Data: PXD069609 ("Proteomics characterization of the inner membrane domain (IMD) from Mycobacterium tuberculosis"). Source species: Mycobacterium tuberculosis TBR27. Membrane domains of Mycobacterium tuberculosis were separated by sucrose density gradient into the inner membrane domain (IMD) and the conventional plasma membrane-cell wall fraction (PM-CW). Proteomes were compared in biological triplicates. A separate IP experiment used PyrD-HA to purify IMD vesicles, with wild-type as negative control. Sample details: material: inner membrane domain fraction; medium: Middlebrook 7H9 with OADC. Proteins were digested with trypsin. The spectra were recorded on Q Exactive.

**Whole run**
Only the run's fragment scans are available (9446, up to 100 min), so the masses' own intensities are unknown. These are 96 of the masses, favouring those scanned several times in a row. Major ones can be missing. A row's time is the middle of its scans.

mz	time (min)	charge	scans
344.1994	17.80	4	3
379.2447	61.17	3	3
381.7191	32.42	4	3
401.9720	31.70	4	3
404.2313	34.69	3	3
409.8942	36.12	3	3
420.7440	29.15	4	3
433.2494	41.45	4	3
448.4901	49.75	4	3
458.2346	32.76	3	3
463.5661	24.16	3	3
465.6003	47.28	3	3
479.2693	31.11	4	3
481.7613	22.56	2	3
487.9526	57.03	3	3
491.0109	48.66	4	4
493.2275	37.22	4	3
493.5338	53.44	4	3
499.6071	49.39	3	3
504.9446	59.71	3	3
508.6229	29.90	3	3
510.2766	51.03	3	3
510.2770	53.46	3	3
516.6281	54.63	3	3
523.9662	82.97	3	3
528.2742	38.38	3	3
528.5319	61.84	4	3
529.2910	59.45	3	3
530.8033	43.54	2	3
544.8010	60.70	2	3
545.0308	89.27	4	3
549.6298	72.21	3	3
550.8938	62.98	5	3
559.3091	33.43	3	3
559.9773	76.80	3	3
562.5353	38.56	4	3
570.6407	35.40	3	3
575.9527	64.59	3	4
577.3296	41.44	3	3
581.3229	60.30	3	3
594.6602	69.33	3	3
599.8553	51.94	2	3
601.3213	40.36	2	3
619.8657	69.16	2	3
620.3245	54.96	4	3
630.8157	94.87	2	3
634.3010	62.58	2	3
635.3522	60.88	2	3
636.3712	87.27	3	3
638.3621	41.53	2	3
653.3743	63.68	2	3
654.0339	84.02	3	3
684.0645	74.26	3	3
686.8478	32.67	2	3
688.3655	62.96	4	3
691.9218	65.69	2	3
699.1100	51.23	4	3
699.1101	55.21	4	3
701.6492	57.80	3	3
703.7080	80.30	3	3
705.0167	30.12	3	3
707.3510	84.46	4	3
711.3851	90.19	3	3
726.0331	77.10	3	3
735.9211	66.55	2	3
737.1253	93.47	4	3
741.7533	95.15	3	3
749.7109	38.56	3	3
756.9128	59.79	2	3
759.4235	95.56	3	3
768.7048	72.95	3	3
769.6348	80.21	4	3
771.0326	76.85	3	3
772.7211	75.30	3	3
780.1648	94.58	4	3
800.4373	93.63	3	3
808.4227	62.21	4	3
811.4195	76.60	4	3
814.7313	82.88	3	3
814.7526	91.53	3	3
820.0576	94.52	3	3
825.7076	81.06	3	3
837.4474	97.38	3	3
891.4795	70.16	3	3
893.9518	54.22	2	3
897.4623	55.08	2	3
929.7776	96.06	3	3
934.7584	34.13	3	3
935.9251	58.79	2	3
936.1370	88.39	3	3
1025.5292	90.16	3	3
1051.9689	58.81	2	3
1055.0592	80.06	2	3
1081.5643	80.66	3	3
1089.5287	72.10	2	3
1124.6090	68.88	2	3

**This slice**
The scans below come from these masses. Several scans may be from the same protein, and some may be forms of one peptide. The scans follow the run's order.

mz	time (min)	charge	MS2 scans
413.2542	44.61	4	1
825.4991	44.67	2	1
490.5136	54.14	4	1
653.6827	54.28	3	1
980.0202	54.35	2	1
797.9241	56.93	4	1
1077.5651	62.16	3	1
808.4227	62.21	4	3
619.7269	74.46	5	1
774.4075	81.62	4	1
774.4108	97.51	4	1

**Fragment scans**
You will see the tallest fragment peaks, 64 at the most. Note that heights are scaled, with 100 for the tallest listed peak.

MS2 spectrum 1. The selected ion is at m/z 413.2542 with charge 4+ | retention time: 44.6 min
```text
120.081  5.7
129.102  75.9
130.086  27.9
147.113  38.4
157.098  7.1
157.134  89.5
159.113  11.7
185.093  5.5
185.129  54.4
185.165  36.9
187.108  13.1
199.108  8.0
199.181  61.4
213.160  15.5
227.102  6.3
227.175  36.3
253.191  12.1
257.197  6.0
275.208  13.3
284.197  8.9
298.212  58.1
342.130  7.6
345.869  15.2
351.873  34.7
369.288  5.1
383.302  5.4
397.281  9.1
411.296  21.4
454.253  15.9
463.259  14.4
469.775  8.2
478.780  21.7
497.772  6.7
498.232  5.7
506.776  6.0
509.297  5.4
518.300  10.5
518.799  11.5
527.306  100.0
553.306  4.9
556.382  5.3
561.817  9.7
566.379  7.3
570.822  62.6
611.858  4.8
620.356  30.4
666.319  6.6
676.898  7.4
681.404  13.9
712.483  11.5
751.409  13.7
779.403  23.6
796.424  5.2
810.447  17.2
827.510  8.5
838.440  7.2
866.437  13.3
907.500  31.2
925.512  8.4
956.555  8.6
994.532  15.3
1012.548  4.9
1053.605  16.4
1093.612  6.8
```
Assignments: [(147.11, "y1 +K"), (275.21, "y2 +K"), (556.38, "y5 +PAL"), (712.48, "y6 +R"), (827.51, "y7 +D"), (956.56, "y8 +E"), (478.78, "y8++"), (1053.61, "y9 +P"), (527.31, "y9++"), (351.87, "y9+++"), (570.82, "y10++ +S"), (620.36, "y11++ +V"), (676.90, "y12++ +L"), (185.13, "b2 +AL"), (298.21, "b3 +I"), (411.30, "b4 +L"), (129.10, "y1-H2O"), (130.09, "y1-NH3"), (257.20, "y2-H2O"), (469.78, "y8-H2O++"), (518.30, "y9-H2O++"), (561.82, "y10-H2O++"), (157.13, "a2"), (383.30, "a4"), (157.10, "SP-CO internal"), (159.11, "VS-CO internal"), (185.09, "SP internal"), (185.17, "LV-CO internal"), (187.11, "VS internal"), (199.11, "PE-CO internal"), (199.18, "LI-CO internal"), (213.16, "LV internal"), (227.10, "PE internal"), (227.18, "LI internal"), (342.13, "PED internal"), (498.23, "PEDR internal"), (666.32, "PEDRPA internal"), (518.80, "y9-H2O++ isotope")]
Peptide matches:
1. ALILVSPEDRPALKK, probability 99%
Source protein: Small ribosomal subunit protein uS9 (rpsI, P9WH25)

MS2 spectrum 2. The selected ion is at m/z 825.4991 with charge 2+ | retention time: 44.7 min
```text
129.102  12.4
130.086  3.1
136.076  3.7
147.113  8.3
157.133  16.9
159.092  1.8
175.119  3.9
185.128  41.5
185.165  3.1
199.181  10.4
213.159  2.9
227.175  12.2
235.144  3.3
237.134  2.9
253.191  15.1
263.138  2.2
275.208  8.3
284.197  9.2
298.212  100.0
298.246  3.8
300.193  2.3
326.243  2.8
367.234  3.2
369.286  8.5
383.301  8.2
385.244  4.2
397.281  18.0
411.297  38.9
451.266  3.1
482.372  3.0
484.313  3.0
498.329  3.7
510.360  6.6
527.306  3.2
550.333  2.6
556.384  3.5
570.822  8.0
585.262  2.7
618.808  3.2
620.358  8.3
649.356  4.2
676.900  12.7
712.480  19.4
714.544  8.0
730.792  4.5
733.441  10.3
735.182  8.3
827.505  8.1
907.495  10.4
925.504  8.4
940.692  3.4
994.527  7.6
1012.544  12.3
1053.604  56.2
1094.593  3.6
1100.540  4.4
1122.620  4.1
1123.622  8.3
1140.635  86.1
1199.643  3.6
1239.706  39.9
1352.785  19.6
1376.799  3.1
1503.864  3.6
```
The same neutral mass as scan 1, in a different charge state and at about the same time. Shared peaks include scan 1's y5, y6, y7, y9, y9++, y10++, y11++ and y12++.
Assignments: [(147.11, "y1 +K"), (275.21, "y2 +K"), (556.38, "y5 +PAL"), (712.48, "y6 +R"), (827.51, "y7 +D"), (1053.60, "y9 +PE"), (527.31, "y9++"), (1140.64, "y10 +S"), (570.82, "y10++"), (1239.71, "y11 +V"), (620.36, "y11++"), (1352.79, "y12 +L"), (676.90, "y12++"), (733.44, "y13++ +I"), (185.13, "b2 +AL"), (298.21, "b3 +I"), (411.30, "b4 +L"), (510.36, "b5 +V"), (129.10, "y1-H2O"), (130.09, "y1-NH3"), (1122.62, "y10-H2O"), (1123.62, "y10-NH3"), (157.13, "a2"), (383.30, "a4"), (482.37, "a5"), (185.17, "LV-CO internal"), (199.18, "LI-CO internal"), (213.16, "LV internal"), (227.18, "LI internal"), (300.19, "LVS internal"), (326.24, "ILV internal")]
Peptide matches:
1. ALILVSPEDRPALKK, probability 99%
Source protein: Small ribosomal subunit protein uS9 (rpsI, P9WH25)

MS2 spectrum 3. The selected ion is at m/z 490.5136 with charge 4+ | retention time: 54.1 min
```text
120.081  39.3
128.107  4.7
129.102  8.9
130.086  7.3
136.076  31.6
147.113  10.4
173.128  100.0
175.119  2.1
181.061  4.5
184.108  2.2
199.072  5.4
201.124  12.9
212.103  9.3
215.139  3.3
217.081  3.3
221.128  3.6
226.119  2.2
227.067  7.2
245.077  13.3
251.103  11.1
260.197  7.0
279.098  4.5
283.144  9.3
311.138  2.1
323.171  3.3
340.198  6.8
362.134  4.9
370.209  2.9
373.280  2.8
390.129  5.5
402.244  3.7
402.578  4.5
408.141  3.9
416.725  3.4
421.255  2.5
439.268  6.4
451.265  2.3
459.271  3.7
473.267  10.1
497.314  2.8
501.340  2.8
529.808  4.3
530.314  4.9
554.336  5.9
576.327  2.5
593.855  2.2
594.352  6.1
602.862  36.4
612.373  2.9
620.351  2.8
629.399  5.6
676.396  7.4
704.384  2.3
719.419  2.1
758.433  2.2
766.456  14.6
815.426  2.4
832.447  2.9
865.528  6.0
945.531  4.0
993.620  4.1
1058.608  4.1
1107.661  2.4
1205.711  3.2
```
Assignments: [(147.11, "y1 +K"), (260.20, "y2 +I"), (373.28, "y3 +L"), (501.34, "y4 +Q"), (629.40, "y5 +Q"), (766.46, "y6 +H"), (865.53, "y7 +V"), (993.62, "y8 +K"), (497.31, "y8++"), (1107.66, "y9 +N"), (554.34, "y9++"), (602.86, "y10++ +P"), (402.24, "y10+++"), (676.40, "y11++ +F"), (451.27, "y11+++"), (201.12, "b2 +SL"), (129.10, "y1-H2O"), (130.09, "y1-NH3"), (612.37, "y5-NH3"), (594.35, "y10-NH3++"), (173.13, "a2"), (184.11, "PN-CO internal"), (212.10, "PN internal"), (217.08, "ED-CO internal"), (227.07, "ED-H2O internal"), (245.08, "ED internal"), (251.10, "DY-CO internal"), (279.10, "DY internal"), (283.14, "YF-CO internal"), (311.14, "YF internal"), (340.20, "PNK internal"), (370.21, "QQL internal"), (390.13, "EDY-H2O internal"), (408.14, "EDY internal"), (439.27, "PNKV internal"), (576.33, "PNKVH internal"), (704.38, "PNKVHQ internal"), (120.08, "F immonium"), (136.08, "Y immonium"), (402.58, "y10+++ isotope")]
Peptide matches:
1. SLEDYFPNKVHQQLIK, probability 99%
Source protein: Small ribosomal subunit protein uS9 (rpsI, P9WH25)

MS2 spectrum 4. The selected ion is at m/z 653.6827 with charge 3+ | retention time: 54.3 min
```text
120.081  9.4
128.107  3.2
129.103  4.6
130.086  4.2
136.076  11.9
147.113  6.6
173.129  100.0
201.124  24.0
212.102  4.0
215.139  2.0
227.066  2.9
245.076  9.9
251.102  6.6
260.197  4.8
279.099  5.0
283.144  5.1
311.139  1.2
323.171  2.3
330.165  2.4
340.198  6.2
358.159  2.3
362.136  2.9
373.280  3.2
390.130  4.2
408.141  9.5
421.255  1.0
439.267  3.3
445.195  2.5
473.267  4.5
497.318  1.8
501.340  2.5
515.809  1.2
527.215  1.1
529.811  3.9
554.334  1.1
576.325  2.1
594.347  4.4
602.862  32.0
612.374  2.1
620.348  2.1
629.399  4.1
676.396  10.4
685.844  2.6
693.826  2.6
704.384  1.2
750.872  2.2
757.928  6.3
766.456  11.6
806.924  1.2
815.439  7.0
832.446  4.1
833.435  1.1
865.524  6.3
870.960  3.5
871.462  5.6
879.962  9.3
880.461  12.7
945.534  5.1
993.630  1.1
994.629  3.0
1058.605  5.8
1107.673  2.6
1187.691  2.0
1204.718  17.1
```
The same neutral mass as scan 3, at another charge and at about the same time. The peaks in common include scan 3's y5, y6, y7, y8++, y9, y9++, y10++ and y11++.
Assignments: [(147.11, "y1 +K"), (260.20, "y2 +I"), (373.28, "y3 +L"), (501.34, "y4 +Q"), (629.40, "y5 +Q"), (766.46, "y6 +H"), (865.52, "y7 +V"), (497.32, "y8++ +K"), (1107.67, "y9 +N"), (554.33, "y9++"), (1204.72, "y10 +P"), (602.86, "y10++"), (676.40, "y11++ +F"), (757.93, "y12++ +Y"), (815.44, "y13++ +D"), (879.96, "y14++ +E"), (201.12, "b2 +SL"), (330.17, "b3 +E"), (445.20, "b4 +D"), (129.10, "y1-H2O"), (130.09, "y1-NH3"), (612.37, "y5-NH3"), (1187.69, "y10-NH3"), (594.35, "y10-NH3++"), (806.92, "y13-NH3++"), (870.96, "y14-H2O++"), (173.13, "a2"), (212.10, "PN internal"), (227.07, "ED-H2O internal"), (245.08, "ED internal"), (251.10, "DY-CO internal"), (279.10, "DY internal"), (283.14, "YF-CO internal"), (311.14, "YF internal"), (340.20, "PNK internal"), (358.16, "LED internal"), (390.13, "EDY-H2O internal"), (408.14, "EDY internal"), (439.27, "PNKV internal"), (576.33, "PNKVH internal"), (704.38, "PNKVHQ internal"), (120.08, "F immonium"), (136.08, "Y immonium"), (871.46, "y14-H2O++ isotope"), (880.46, "y14++ isotope")]
Peptide matches:
1. SLEDYFPNKVHQQLIK, probability 99%
Source protein: Small ribosomal subunit protein uS9 (rpsI, P9WH25)

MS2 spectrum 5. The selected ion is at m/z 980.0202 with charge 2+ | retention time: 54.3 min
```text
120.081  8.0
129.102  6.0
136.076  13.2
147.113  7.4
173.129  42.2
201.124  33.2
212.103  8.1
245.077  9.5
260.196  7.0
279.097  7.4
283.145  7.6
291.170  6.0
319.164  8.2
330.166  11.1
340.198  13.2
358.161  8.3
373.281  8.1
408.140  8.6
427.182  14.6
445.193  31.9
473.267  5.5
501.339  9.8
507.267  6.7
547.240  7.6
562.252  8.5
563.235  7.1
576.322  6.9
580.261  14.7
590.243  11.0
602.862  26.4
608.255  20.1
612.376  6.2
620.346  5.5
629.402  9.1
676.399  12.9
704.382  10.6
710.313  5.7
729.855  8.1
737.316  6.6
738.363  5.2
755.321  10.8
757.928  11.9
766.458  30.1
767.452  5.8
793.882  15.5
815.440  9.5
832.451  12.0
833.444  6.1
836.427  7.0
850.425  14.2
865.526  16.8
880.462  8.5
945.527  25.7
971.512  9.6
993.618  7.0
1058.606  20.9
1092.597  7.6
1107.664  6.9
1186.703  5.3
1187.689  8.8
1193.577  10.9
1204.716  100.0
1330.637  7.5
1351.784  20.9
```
Same neutral mass as scan 4, in a different charge state and at about the same time. Recurring here: that scan's y6, y7, y9, y10, y10++, y11++, y12++ and y13++.
Assignments: [(147.11, "y1 +K"), (260.20, "y2 +I"), (373.28, "y3 +L"), (501.34, "y4 +Q"), (629.40, "y5 +Q"), (766.46, "y6 +H"), (865.53, "y7 +V"), (993.62, "y8 +K"), (1107.66, "y9 +N"), (1204.72, "y10 +P"), (602.86, "y10++"), (1351.78, "y11 +F"), (676.40, "y11++"), (757.93, "y12++ +Y"), (815.44, "y13++ +D"), (201.12, "b2 +SL"), (330.17, "b3 +E"), (445.19, "b4 +D"), (608.26, "b5 +Y"), (755.32, "b6 +F"), (1193.58, "b10"), (1330.64, "b11 +H"), (729.86, "b12++ +Q"), (793.88, "b13++ +Q"), (850.43, "b14++ +L"), (129.10, "y1-H2O"), (612.38, "y5-NH3"), (1187.69, "y10-NH3"), (427.18, "b4-H2O"), (590.24, "b5-H2O"), (737.32, "b6-H2O"), (173.13, "a2"), (580.26, "a5"), (971.51, "prec-NH3++"), (212.10, "PN internal"), (245.08, "ED internal"), (279.10, "DY internal"), (340.20, "PNK internal"), (358.16, "LED internal"), (408.14, "EDY internal"), (507.27, "HQQL internal"), (576.32, "PNKVH internal"), (704.38, "PNKVHQ internal"), (120.08, "F immonium"), (136.08, "Y immonium"), (767.45, "y6 isotope")]
Peptide matches:
1. SLEDYFPNKVHQQLIK, probability 99%
Source protein: Small ribosomal subunit protein uS9 (rpsI, P9WH25)

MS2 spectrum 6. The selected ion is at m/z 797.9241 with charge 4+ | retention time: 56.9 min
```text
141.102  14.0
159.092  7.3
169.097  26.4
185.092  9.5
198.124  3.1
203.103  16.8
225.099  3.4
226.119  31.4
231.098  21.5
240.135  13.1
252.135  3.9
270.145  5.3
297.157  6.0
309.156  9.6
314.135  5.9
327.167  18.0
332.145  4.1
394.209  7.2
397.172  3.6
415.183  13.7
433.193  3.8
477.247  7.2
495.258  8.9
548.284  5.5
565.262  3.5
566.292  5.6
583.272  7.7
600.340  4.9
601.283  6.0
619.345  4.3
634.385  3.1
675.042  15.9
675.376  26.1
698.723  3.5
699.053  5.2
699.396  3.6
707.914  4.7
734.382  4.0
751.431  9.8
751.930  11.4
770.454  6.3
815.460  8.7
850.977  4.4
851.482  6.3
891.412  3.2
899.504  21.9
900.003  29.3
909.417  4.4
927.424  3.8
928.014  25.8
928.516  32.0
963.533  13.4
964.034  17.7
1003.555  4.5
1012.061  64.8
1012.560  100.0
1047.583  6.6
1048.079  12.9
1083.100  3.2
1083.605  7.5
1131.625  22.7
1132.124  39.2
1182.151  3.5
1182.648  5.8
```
Assignments: [(770.45, "y7"), (634.39, "y11++"), (707.91, "y12++ +F"), (751.43, "y13++ +S"), (815.46, "y14++ +Q"), (850.98, "y15++ +A"), (899.50, "y16++ +P"), (928.01, "y17++ +G"), (963.53, "y18++ +A"), (1012.06, "y19++ +P"), (675.04, "y19+++"), (1047.58, "y20++ +A"), (698.72, "y20+++"), (1083.10, "y21++ +A"), (1131.63, "y22++ +P"), (1182.15, "y23++ +T"), (231.10, "b2 +TE"), (332.15, "b3 +T"), (433.19, "b4 +T"), (601.28, "b6 +PA"), (699.40, "y12-NH3++"), (1003.56, "y19-NH3++"), (314.14, "b3-H2O"), (415.18, "b4-H2O"), (583.27, "b6-H2O"), (203.10, "a2"), (226.12, "PAG internal"), (240.14, "PAA internal"), (252.14, "TPA-H2O internal"), (270.15, "TPA internal"), (297.16, "APQ internal"), (309.16, "PQT-H2O internal"), (327.17, "PQT internal"), (394.21, "PAPQ internal"), (495.26, "PAPQT internal"), (566.29, "PQTPAA internal"), (675.38, "y19+++ isotope"), (699.05, "y20+++ isotope"), (751.93, "y13++ isotope"), (851.48, "y15++ isotope"), (900.00, "y16++ isotope"), (928.52, "y17++ isotope"), (964.03, "y18++ isotope"), (1012.56, "y19++ isotope"), (1048.08, "y20++ isotope"), (1083.61, "y21++ isotope"), (1132.12, "y22++ isotope"), (1182.65, "y23++ isotope")]
Peptide matches:
1. TETTPAPQTPAAPAGPAQSFVLERPIQTVGR, probability 99%
Source protein: Small ribosomal subunit protein uS9 (rpsI, P9WH25)

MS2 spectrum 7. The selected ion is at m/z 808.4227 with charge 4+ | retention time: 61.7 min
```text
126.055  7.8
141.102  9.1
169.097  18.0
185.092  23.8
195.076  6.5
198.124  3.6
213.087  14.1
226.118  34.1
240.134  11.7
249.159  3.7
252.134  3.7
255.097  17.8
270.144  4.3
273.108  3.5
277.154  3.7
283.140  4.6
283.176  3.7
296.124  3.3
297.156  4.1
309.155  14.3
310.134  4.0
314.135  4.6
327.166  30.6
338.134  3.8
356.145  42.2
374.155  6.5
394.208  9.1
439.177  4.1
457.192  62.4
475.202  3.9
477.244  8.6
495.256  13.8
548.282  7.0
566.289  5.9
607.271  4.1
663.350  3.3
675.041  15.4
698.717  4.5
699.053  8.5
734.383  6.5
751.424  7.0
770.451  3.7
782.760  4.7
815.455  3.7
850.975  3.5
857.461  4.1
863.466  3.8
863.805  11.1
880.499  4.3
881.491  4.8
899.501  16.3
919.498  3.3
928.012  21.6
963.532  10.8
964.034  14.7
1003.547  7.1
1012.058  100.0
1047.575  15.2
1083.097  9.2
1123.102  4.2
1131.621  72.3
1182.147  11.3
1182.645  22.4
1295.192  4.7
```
Relative to scan 6, the neutral mass is about 41.99 Da heavier. Recurring here: that scan's y18++, y19++, y19+++, y20++, y20+++, y21++, y22++ and y23++.
Assignments: [(770.45, "y7"), (751.42, "y13++"), (815.46, "y14++ +Q"), (850.98, "y15++ +A"), (899.50, "y16++ +P"), (928.01, "y17++ +G"), (963.53, "y18++ +A"), (1012.06, "y19++ +P"), (675.04, "y19+++"), (1047.58, "y20++ +A"), (698.72, "y20+++"), (1083.10, "y21++ +A"), (1131.62, "y22++ +P"), (1182.15, "y23++ +T"), (863.47, "y25+++ +PQ"), (919.50, "y27+++ +PA"), (273.11, "b2 +(ac)-TE"), (374.16, "b3 +T"), (475.20, "b4 +T"), (1003.55, "y19-NH3++"), (1123.10, "y22-NH3++"), (255.10, "b2-H2O"), (356.15, "b3-H2O"), (457.19, "b4-H2O"), (141.10, "PA-CO internal"), (169.10, "PA internal"), (198.12, "PQ-CO internal"), (226.12, "PQ internal"), (240.13, "PAA internal"), (252.13, "TPA-H2O internal"), (270.14, "TPA internal"), (297.16, "APQ internal"), (309.16, "PQT-H2O internal"), (327.17, "PQT internal"), (394.21, "PAPQ internal"), (495.26, "PAPQT internal"), (566.29, "PQTPAA internal"), (699.05, "y20+++ isotope"), (863.81, "y25+++ isotope"), (964.03, "y18++ isotope"), (1182.65, "y23++ isotope")]
Peptide matches:
1. (ac)-TETTPAPQTPAAPAGPAQSFVLERPIQTVGR, probability 99%
Source protein: Small ribosomal subunit protein uS9 (rpsI, P9WH25)

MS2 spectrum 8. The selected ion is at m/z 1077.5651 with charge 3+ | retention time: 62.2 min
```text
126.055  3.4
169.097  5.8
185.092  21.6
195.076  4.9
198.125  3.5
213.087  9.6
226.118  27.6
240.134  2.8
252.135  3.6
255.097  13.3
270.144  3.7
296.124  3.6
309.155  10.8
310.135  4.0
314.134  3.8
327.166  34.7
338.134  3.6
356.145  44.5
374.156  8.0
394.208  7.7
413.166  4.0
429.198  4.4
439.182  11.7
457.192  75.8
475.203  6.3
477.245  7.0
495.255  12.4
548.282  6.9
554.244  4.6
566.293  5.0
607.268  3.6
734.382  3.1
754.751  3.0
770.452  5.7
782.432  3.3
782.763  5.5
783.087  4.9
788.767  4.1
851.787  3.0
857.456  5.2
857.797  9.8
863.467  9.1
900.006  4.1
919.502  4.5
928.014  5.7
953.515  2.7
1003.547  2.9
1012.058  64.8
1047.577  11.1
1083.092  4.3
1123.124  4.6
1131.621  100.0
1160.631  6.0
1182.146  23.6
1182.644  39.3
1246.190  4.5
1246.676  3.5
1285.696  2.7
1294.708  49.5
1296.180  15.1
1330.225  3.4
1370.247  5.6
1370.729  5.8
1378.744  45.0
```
The same neutral mass as scan 7, at another charge and at about the same time. Recurring here: scan 7's b4, y7, y17++, y19++, y20++, y21++, y22++ and y23++.
Assignments: [(770.45, "y7"), (928.01, "y17++"), (1012.06, "y19++ +PA"), (1047.58, "y20++ +A"), (1083.09, "y21++ +A"), (1131.62, "y22++ +P"), (1182.15, "y23++ +T"), (1294.71, "y25++ +PQ"), (1330.23, "y26++ +A"), (1378.74, "y27++ +P"), (374.16, "b3 +(ac)-TET"), (475.20, "b4 +T"), (919.50, "y17-NH3++"), (1003.55, "y19-NH3++"), (1285.70, "y25-H2O++"), (255.10, "b2-H2O"), (356.15, "b3-H2O"), (457.19, "b4-H2O"), (554.24, "b5-H2O"), (169.10, "PA internal"), (198.13, "PQ-CO internal"), (226.12, "PQ internal"), (240.13, "PAA internal"), (252.14, "TPA-H2O internal"), (270.14, "TPA internal"), (309.16, "PQT-H2O internal"), (327.17, "PQT internal"), (394.21, "PAPQ internal"), (429.20, "ETTP internal"), (495.26, "PAPQT internal"), (566.29, "PQTPAA internal"), (1182.64, "y23++ isotope")]
Peptide matches:
1. (ac)-TETTPAPQTPAAPAGPAQSFVLERPIQTVGR, probability 90%
Source protein: Small ribosomal subunit protein uS9 (rpsI, P9WH25)

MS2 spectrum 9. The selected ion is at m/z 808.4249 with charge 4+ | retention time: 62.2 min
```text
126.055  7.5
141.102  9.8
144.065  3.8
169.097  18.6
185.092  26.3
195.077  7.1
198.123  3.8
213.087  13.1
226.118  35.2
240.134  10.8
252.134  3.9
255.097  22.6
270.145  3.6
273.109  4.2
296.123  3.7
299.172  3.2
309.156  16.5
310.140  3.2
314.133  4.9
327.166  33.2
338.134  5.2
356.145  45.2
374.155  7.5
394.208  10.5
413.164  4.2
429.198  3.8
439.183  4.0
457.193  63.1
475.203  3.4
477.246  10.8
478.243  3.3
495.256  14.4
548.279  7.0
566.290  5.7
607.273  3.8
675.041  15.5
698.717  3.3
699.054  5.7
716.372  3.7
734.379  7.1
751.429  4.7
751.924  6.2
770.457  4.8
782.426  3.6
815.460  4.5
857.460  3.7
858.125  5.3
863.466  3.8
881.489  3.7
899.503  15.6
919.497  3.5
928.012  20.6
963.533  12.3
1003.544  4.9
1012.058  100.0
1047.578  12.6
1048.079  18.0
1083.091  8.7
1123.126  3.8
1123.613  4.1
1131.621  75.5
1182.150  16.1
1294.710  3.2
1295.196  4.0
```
The same neutral mass as scan 8, in a different charge state and at about the same time. Recurring here: that scan's y7, y17++, y19++, y20++, y21++, y22++, y23++ and y25++.
Assignments: [(770.46, "y7"), (751.43, "y13++"), (815.46, "y14++ +Q"), (899.50, "y16++ +PA"), (928.01, "y17++ +G"), (963.53, "y18++ +A"), (1012.06, "y19++ +P"), (675.04, "y19+++"), (1047.58, "y20++ +A"), (698.72, "y20+++"), (1083.09, "y21++ +A"), (1131.62, "y22++ +P"), (1182.15, "y23++ +T"), (1294.71, "y25++ +PQ"), (863.47, "y25+++"), (919.50, "y27+++ +PA"), (144.07, "b1 +(ac)-T"), (273.11, "b2 +E"), (374.16, "b3 +T"), (475.20, "b4 +T"), (1003.54, "y19-NH3++"), (255.10, "b2-H2O"), (356.15, "b3-H2O"), (457.19, "b4-H2O"), (141.10, "PA-CO internal"), (169.10, "PA internal"), (198.12, "PQ-CO internal"), (226.12, "PQ internal"), (240.13, "PAA internal"), (252.13, "TPA-H2O internal"), (270.15, "TPA internal"), (309.16, "PQT-H2O internal"), (327.17, "PQT internal"), (394.21, "PAPQ internal"), (429.20, "ETTP internal"), (495.26, "PAPQT internal"), (566.29, "PQTPAA internal"), (699.05, "y20+++ isotope"), (751.92, "y13++ isotope"), (1048.08, "y20++ isotope"), (1295.20, "y25++ isotope")]
Peptide matches:
1. (ac)-TETTPAPQTPAAPAGPAQSFVLERPIQTVGR, probability 99%
Source protein: Small ribosomal subunit protein uS9 (rpsI, P9WH25)

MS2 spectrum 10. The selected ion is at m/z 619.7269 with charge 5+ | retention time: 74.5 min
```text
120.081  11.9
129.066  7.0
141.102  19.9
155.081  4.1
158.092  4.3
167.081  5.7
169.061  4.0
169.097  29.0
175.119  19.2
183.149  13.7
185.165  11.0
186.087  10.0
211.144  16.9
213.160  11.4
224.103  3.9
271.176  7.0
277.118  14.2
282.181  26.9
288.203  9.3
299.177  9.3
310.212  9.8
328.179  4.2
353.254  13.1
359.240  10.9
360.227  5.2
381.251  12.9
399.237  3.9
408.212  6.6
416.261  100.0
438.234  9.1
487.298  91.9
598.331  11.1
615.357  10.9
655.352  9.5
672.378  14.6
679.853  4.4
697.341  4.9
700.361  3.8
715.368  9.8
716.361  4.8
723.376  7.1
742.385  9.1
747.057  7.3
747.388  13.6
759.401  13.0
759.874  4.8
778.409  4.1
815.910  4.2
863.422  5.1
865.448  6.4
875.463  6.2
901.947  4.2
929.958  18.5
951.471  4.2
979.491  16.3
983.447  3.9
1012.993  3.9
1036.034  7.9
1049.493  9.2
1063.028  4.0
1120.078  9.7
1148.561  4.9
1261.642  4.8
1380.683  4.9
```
Assignments: [(175.12, "y1 +R"), (288.20, "y2 +L"), (359.24, "y3 +A"), (416.26, "y4 +G"), (487.30, "y5 +A"), (615.36, "y6 +Q"), (672.38, "y7 +G"), (169.10, "b2 +AP"), (282.18, "b3 +L"), (381.25, "b4 +V"), (715.37, "b13++"), (1120.08, "b22++"), (747.06, "b22+++"), (158.09, "y1-NH3"), (271.18, "y2-NH3"), (399.24, "y4-NH3"), (598.33, "y6-NH3"), (655.35, "y7-NH3"), (328.18, "y7-NH3++"), (742.39, "y8-NH3"), (141.10, "a2"), (353.25, "a4"), (129.07, "AG internal"), (155.08, "GP internal"), (183.15, "PL-CO internal"), (185.17, "LV-CO internal"), (186.09, "GQ internal"), (211.14, "PL internal"), (213.16, "LV internal"), (310.21, "PLV internal"), (120.08, "F immonium"), (747.39, "b22+++ isotope")]
Peptide matches:
1. APLVTVDRVESFDIFAHLGGGGPSGQAGALR, probability 90%
Source protein: Small ribosomal subunit protein uS9 (rpsI, P9WH25)

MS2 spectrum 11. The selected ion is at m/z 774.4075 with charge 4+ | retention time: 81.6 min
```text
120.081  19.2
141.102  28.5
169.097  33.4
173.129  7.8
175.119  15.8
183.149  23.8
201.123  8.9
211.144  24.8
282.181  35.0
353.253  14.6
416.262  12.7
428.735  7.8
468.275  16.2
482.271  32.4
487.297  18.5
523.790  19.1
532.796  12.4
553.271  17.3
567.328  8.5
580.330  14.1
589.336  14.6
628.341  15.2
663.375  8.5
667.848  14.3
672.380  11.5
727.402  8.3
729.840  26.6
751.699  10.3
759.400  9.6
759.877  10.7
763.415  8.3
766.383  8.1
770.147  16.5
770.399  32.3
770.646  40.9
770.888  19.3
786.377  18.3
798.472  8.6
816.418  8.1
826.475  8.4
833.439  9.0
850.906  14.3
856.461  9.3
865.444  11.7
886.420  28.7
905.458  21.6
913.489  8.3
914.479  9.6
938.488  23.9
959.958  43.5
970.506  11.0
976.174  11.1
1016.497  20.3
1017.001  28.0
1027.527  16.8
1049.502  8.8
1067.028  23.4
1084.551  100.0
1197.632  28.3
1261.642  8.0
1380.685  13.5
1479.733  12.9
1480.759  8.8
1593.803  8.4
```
The same neutral mass as scan 10, at another charge, but 7 min later. The peaks in common include scan 10's b2, b3, y1, y4, y5 and y7.
Assignments: [(175.12, "y1 +R"), (416.26, "y4 +GAL"), (487.30, "y5 +A"), (672.38, "y7 +GQ"), (759.40, "y8 +S"), (856.46, "y9 +P"), (428.74, "y9++"), (913.49, "y10 +G"), (970.51, "y11 +G"), (1027.53, "y12 +G"), (1084.55, "y13 +G"), (1197.63, "y14 +L"), (667.85, "y15++ +H"), (833.44, "y18++ +IFA"), (905.46, "y27+++"), (938.49, "y28+++ +V"), (976.17, "y29+++ +L"), (169.10, "b2 +AP"), (282.18, "b3 +L"), (141.10, "a2"), (770.15, "prec-NH3++++"), (173.13, "VT-CO internal"), (183.15, "PL-CO internal"), (201.12, "VT internal"), (211.14, "PL internal"), (120.08, "F immonium"), (770.40, "prec-NH3++++ isotope"), (770.65, "prec-NH3++++ 2nd isotope"), (770.89, "prec-NH3++++ 3rd isotope"), (914.48, "y10 isotope")]
Peptide matches:
1. APLVTVDRVESFDIFAHLGGGGPSGQAGALR, probability 99%
Source protein: Small ribosomal subunit protein uS9 (rpsI, P9WH25)

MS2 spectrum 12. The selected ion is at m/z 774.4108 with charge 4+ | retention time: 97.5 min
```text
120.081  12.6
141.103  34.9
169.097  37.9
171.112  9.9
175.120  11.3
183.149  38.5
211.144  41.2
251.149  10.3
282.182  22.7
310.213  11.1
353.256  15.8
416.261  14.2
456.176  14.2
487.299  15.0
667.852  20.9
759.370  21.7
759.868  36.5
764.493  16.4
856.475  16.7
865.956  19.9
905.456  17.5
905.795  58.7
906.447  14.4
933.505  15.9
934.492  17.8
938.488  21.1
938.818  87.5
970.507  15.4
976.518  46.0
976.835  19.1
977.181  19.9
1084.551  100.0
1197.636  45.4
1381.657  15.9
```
Same precursor as scan 11, but 16 min later. Shared peaks include scan 11's y4, y5, y11, y13, y14, y15++, y27+++ and y28+++.
Assignments: [(175.12, "y1 +R"), (416.26, "y4 +GAL"), (487.30, "y5 +A"), (970.51, "y11"), (1084.55, "y13 +GG"), (1197.64, "y14 +L"), (667.85, "y15++ +H"), (905.46, "y27+++"), (938.49, "y28+++ +V"), (169.10, "b2 +AP"), (282.18, "b3 +L"), (141.10, "a2"), (171.11, "LG internal"), (183.15, "PL-CO internal"), (211.14, "PL internal"), (251.15, "HL internal"), (310.21, "PLV internal"), (120.08, "F immonium")]
Peptide matches:
1. APLVTVDRVESFDIFAHLGGGGPSGQAGALR, probability 90%
Source protein: Small ribosomal subunit protein uS9 (rpsI, P9WH25)

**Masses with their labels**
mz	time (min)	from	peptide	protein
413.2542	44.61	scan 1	ALILVSPEDRPALKK	rpsI
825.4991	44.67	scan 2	ALILVSPEDRPALKK	rpsI
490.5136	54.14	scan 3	SLEDYFPNKVHQQLIK	rpsI
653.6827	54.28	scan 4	SLEDYFPNKVHQQLIK	rpsI
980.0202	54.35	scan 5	SLEDYFPNKVHQQLIK	rpsI
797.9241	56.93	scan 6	TETTPAPQTPAAPAGPAQSFVLERPIQTVGR	rpsI
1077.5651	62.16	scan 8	(ac)-TETTPAPQTPAAPAGPAQSFVLERPIQTVGR	rpsI
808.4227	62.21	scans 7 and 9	(ac)-TETTPAPQTPAAPAGPAQSFVLERPIQTVGR	rpsI
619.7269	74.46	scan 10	APLVTVDRVESFDIFAHLGGGGPSGQAGALR	rpsI
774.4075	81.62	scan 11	APLVTVDRVESFDIFAHLGGGGPSGQAGALR	rpsI
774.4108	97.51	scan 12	APLVTVDRVESFDIFAHLGGGGPSGQAGALR	rpsI

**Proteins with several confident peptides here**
- Scans 1, 2, 3, 4, 5, 6, 7, 8, 9, 10, 11 and 12: 4 peptides of Small ribosomal subunit protein uS9 (rpsI, P9WH25). These scans cover residues 2-32, 55-101 and 107-121 of its 151 residues.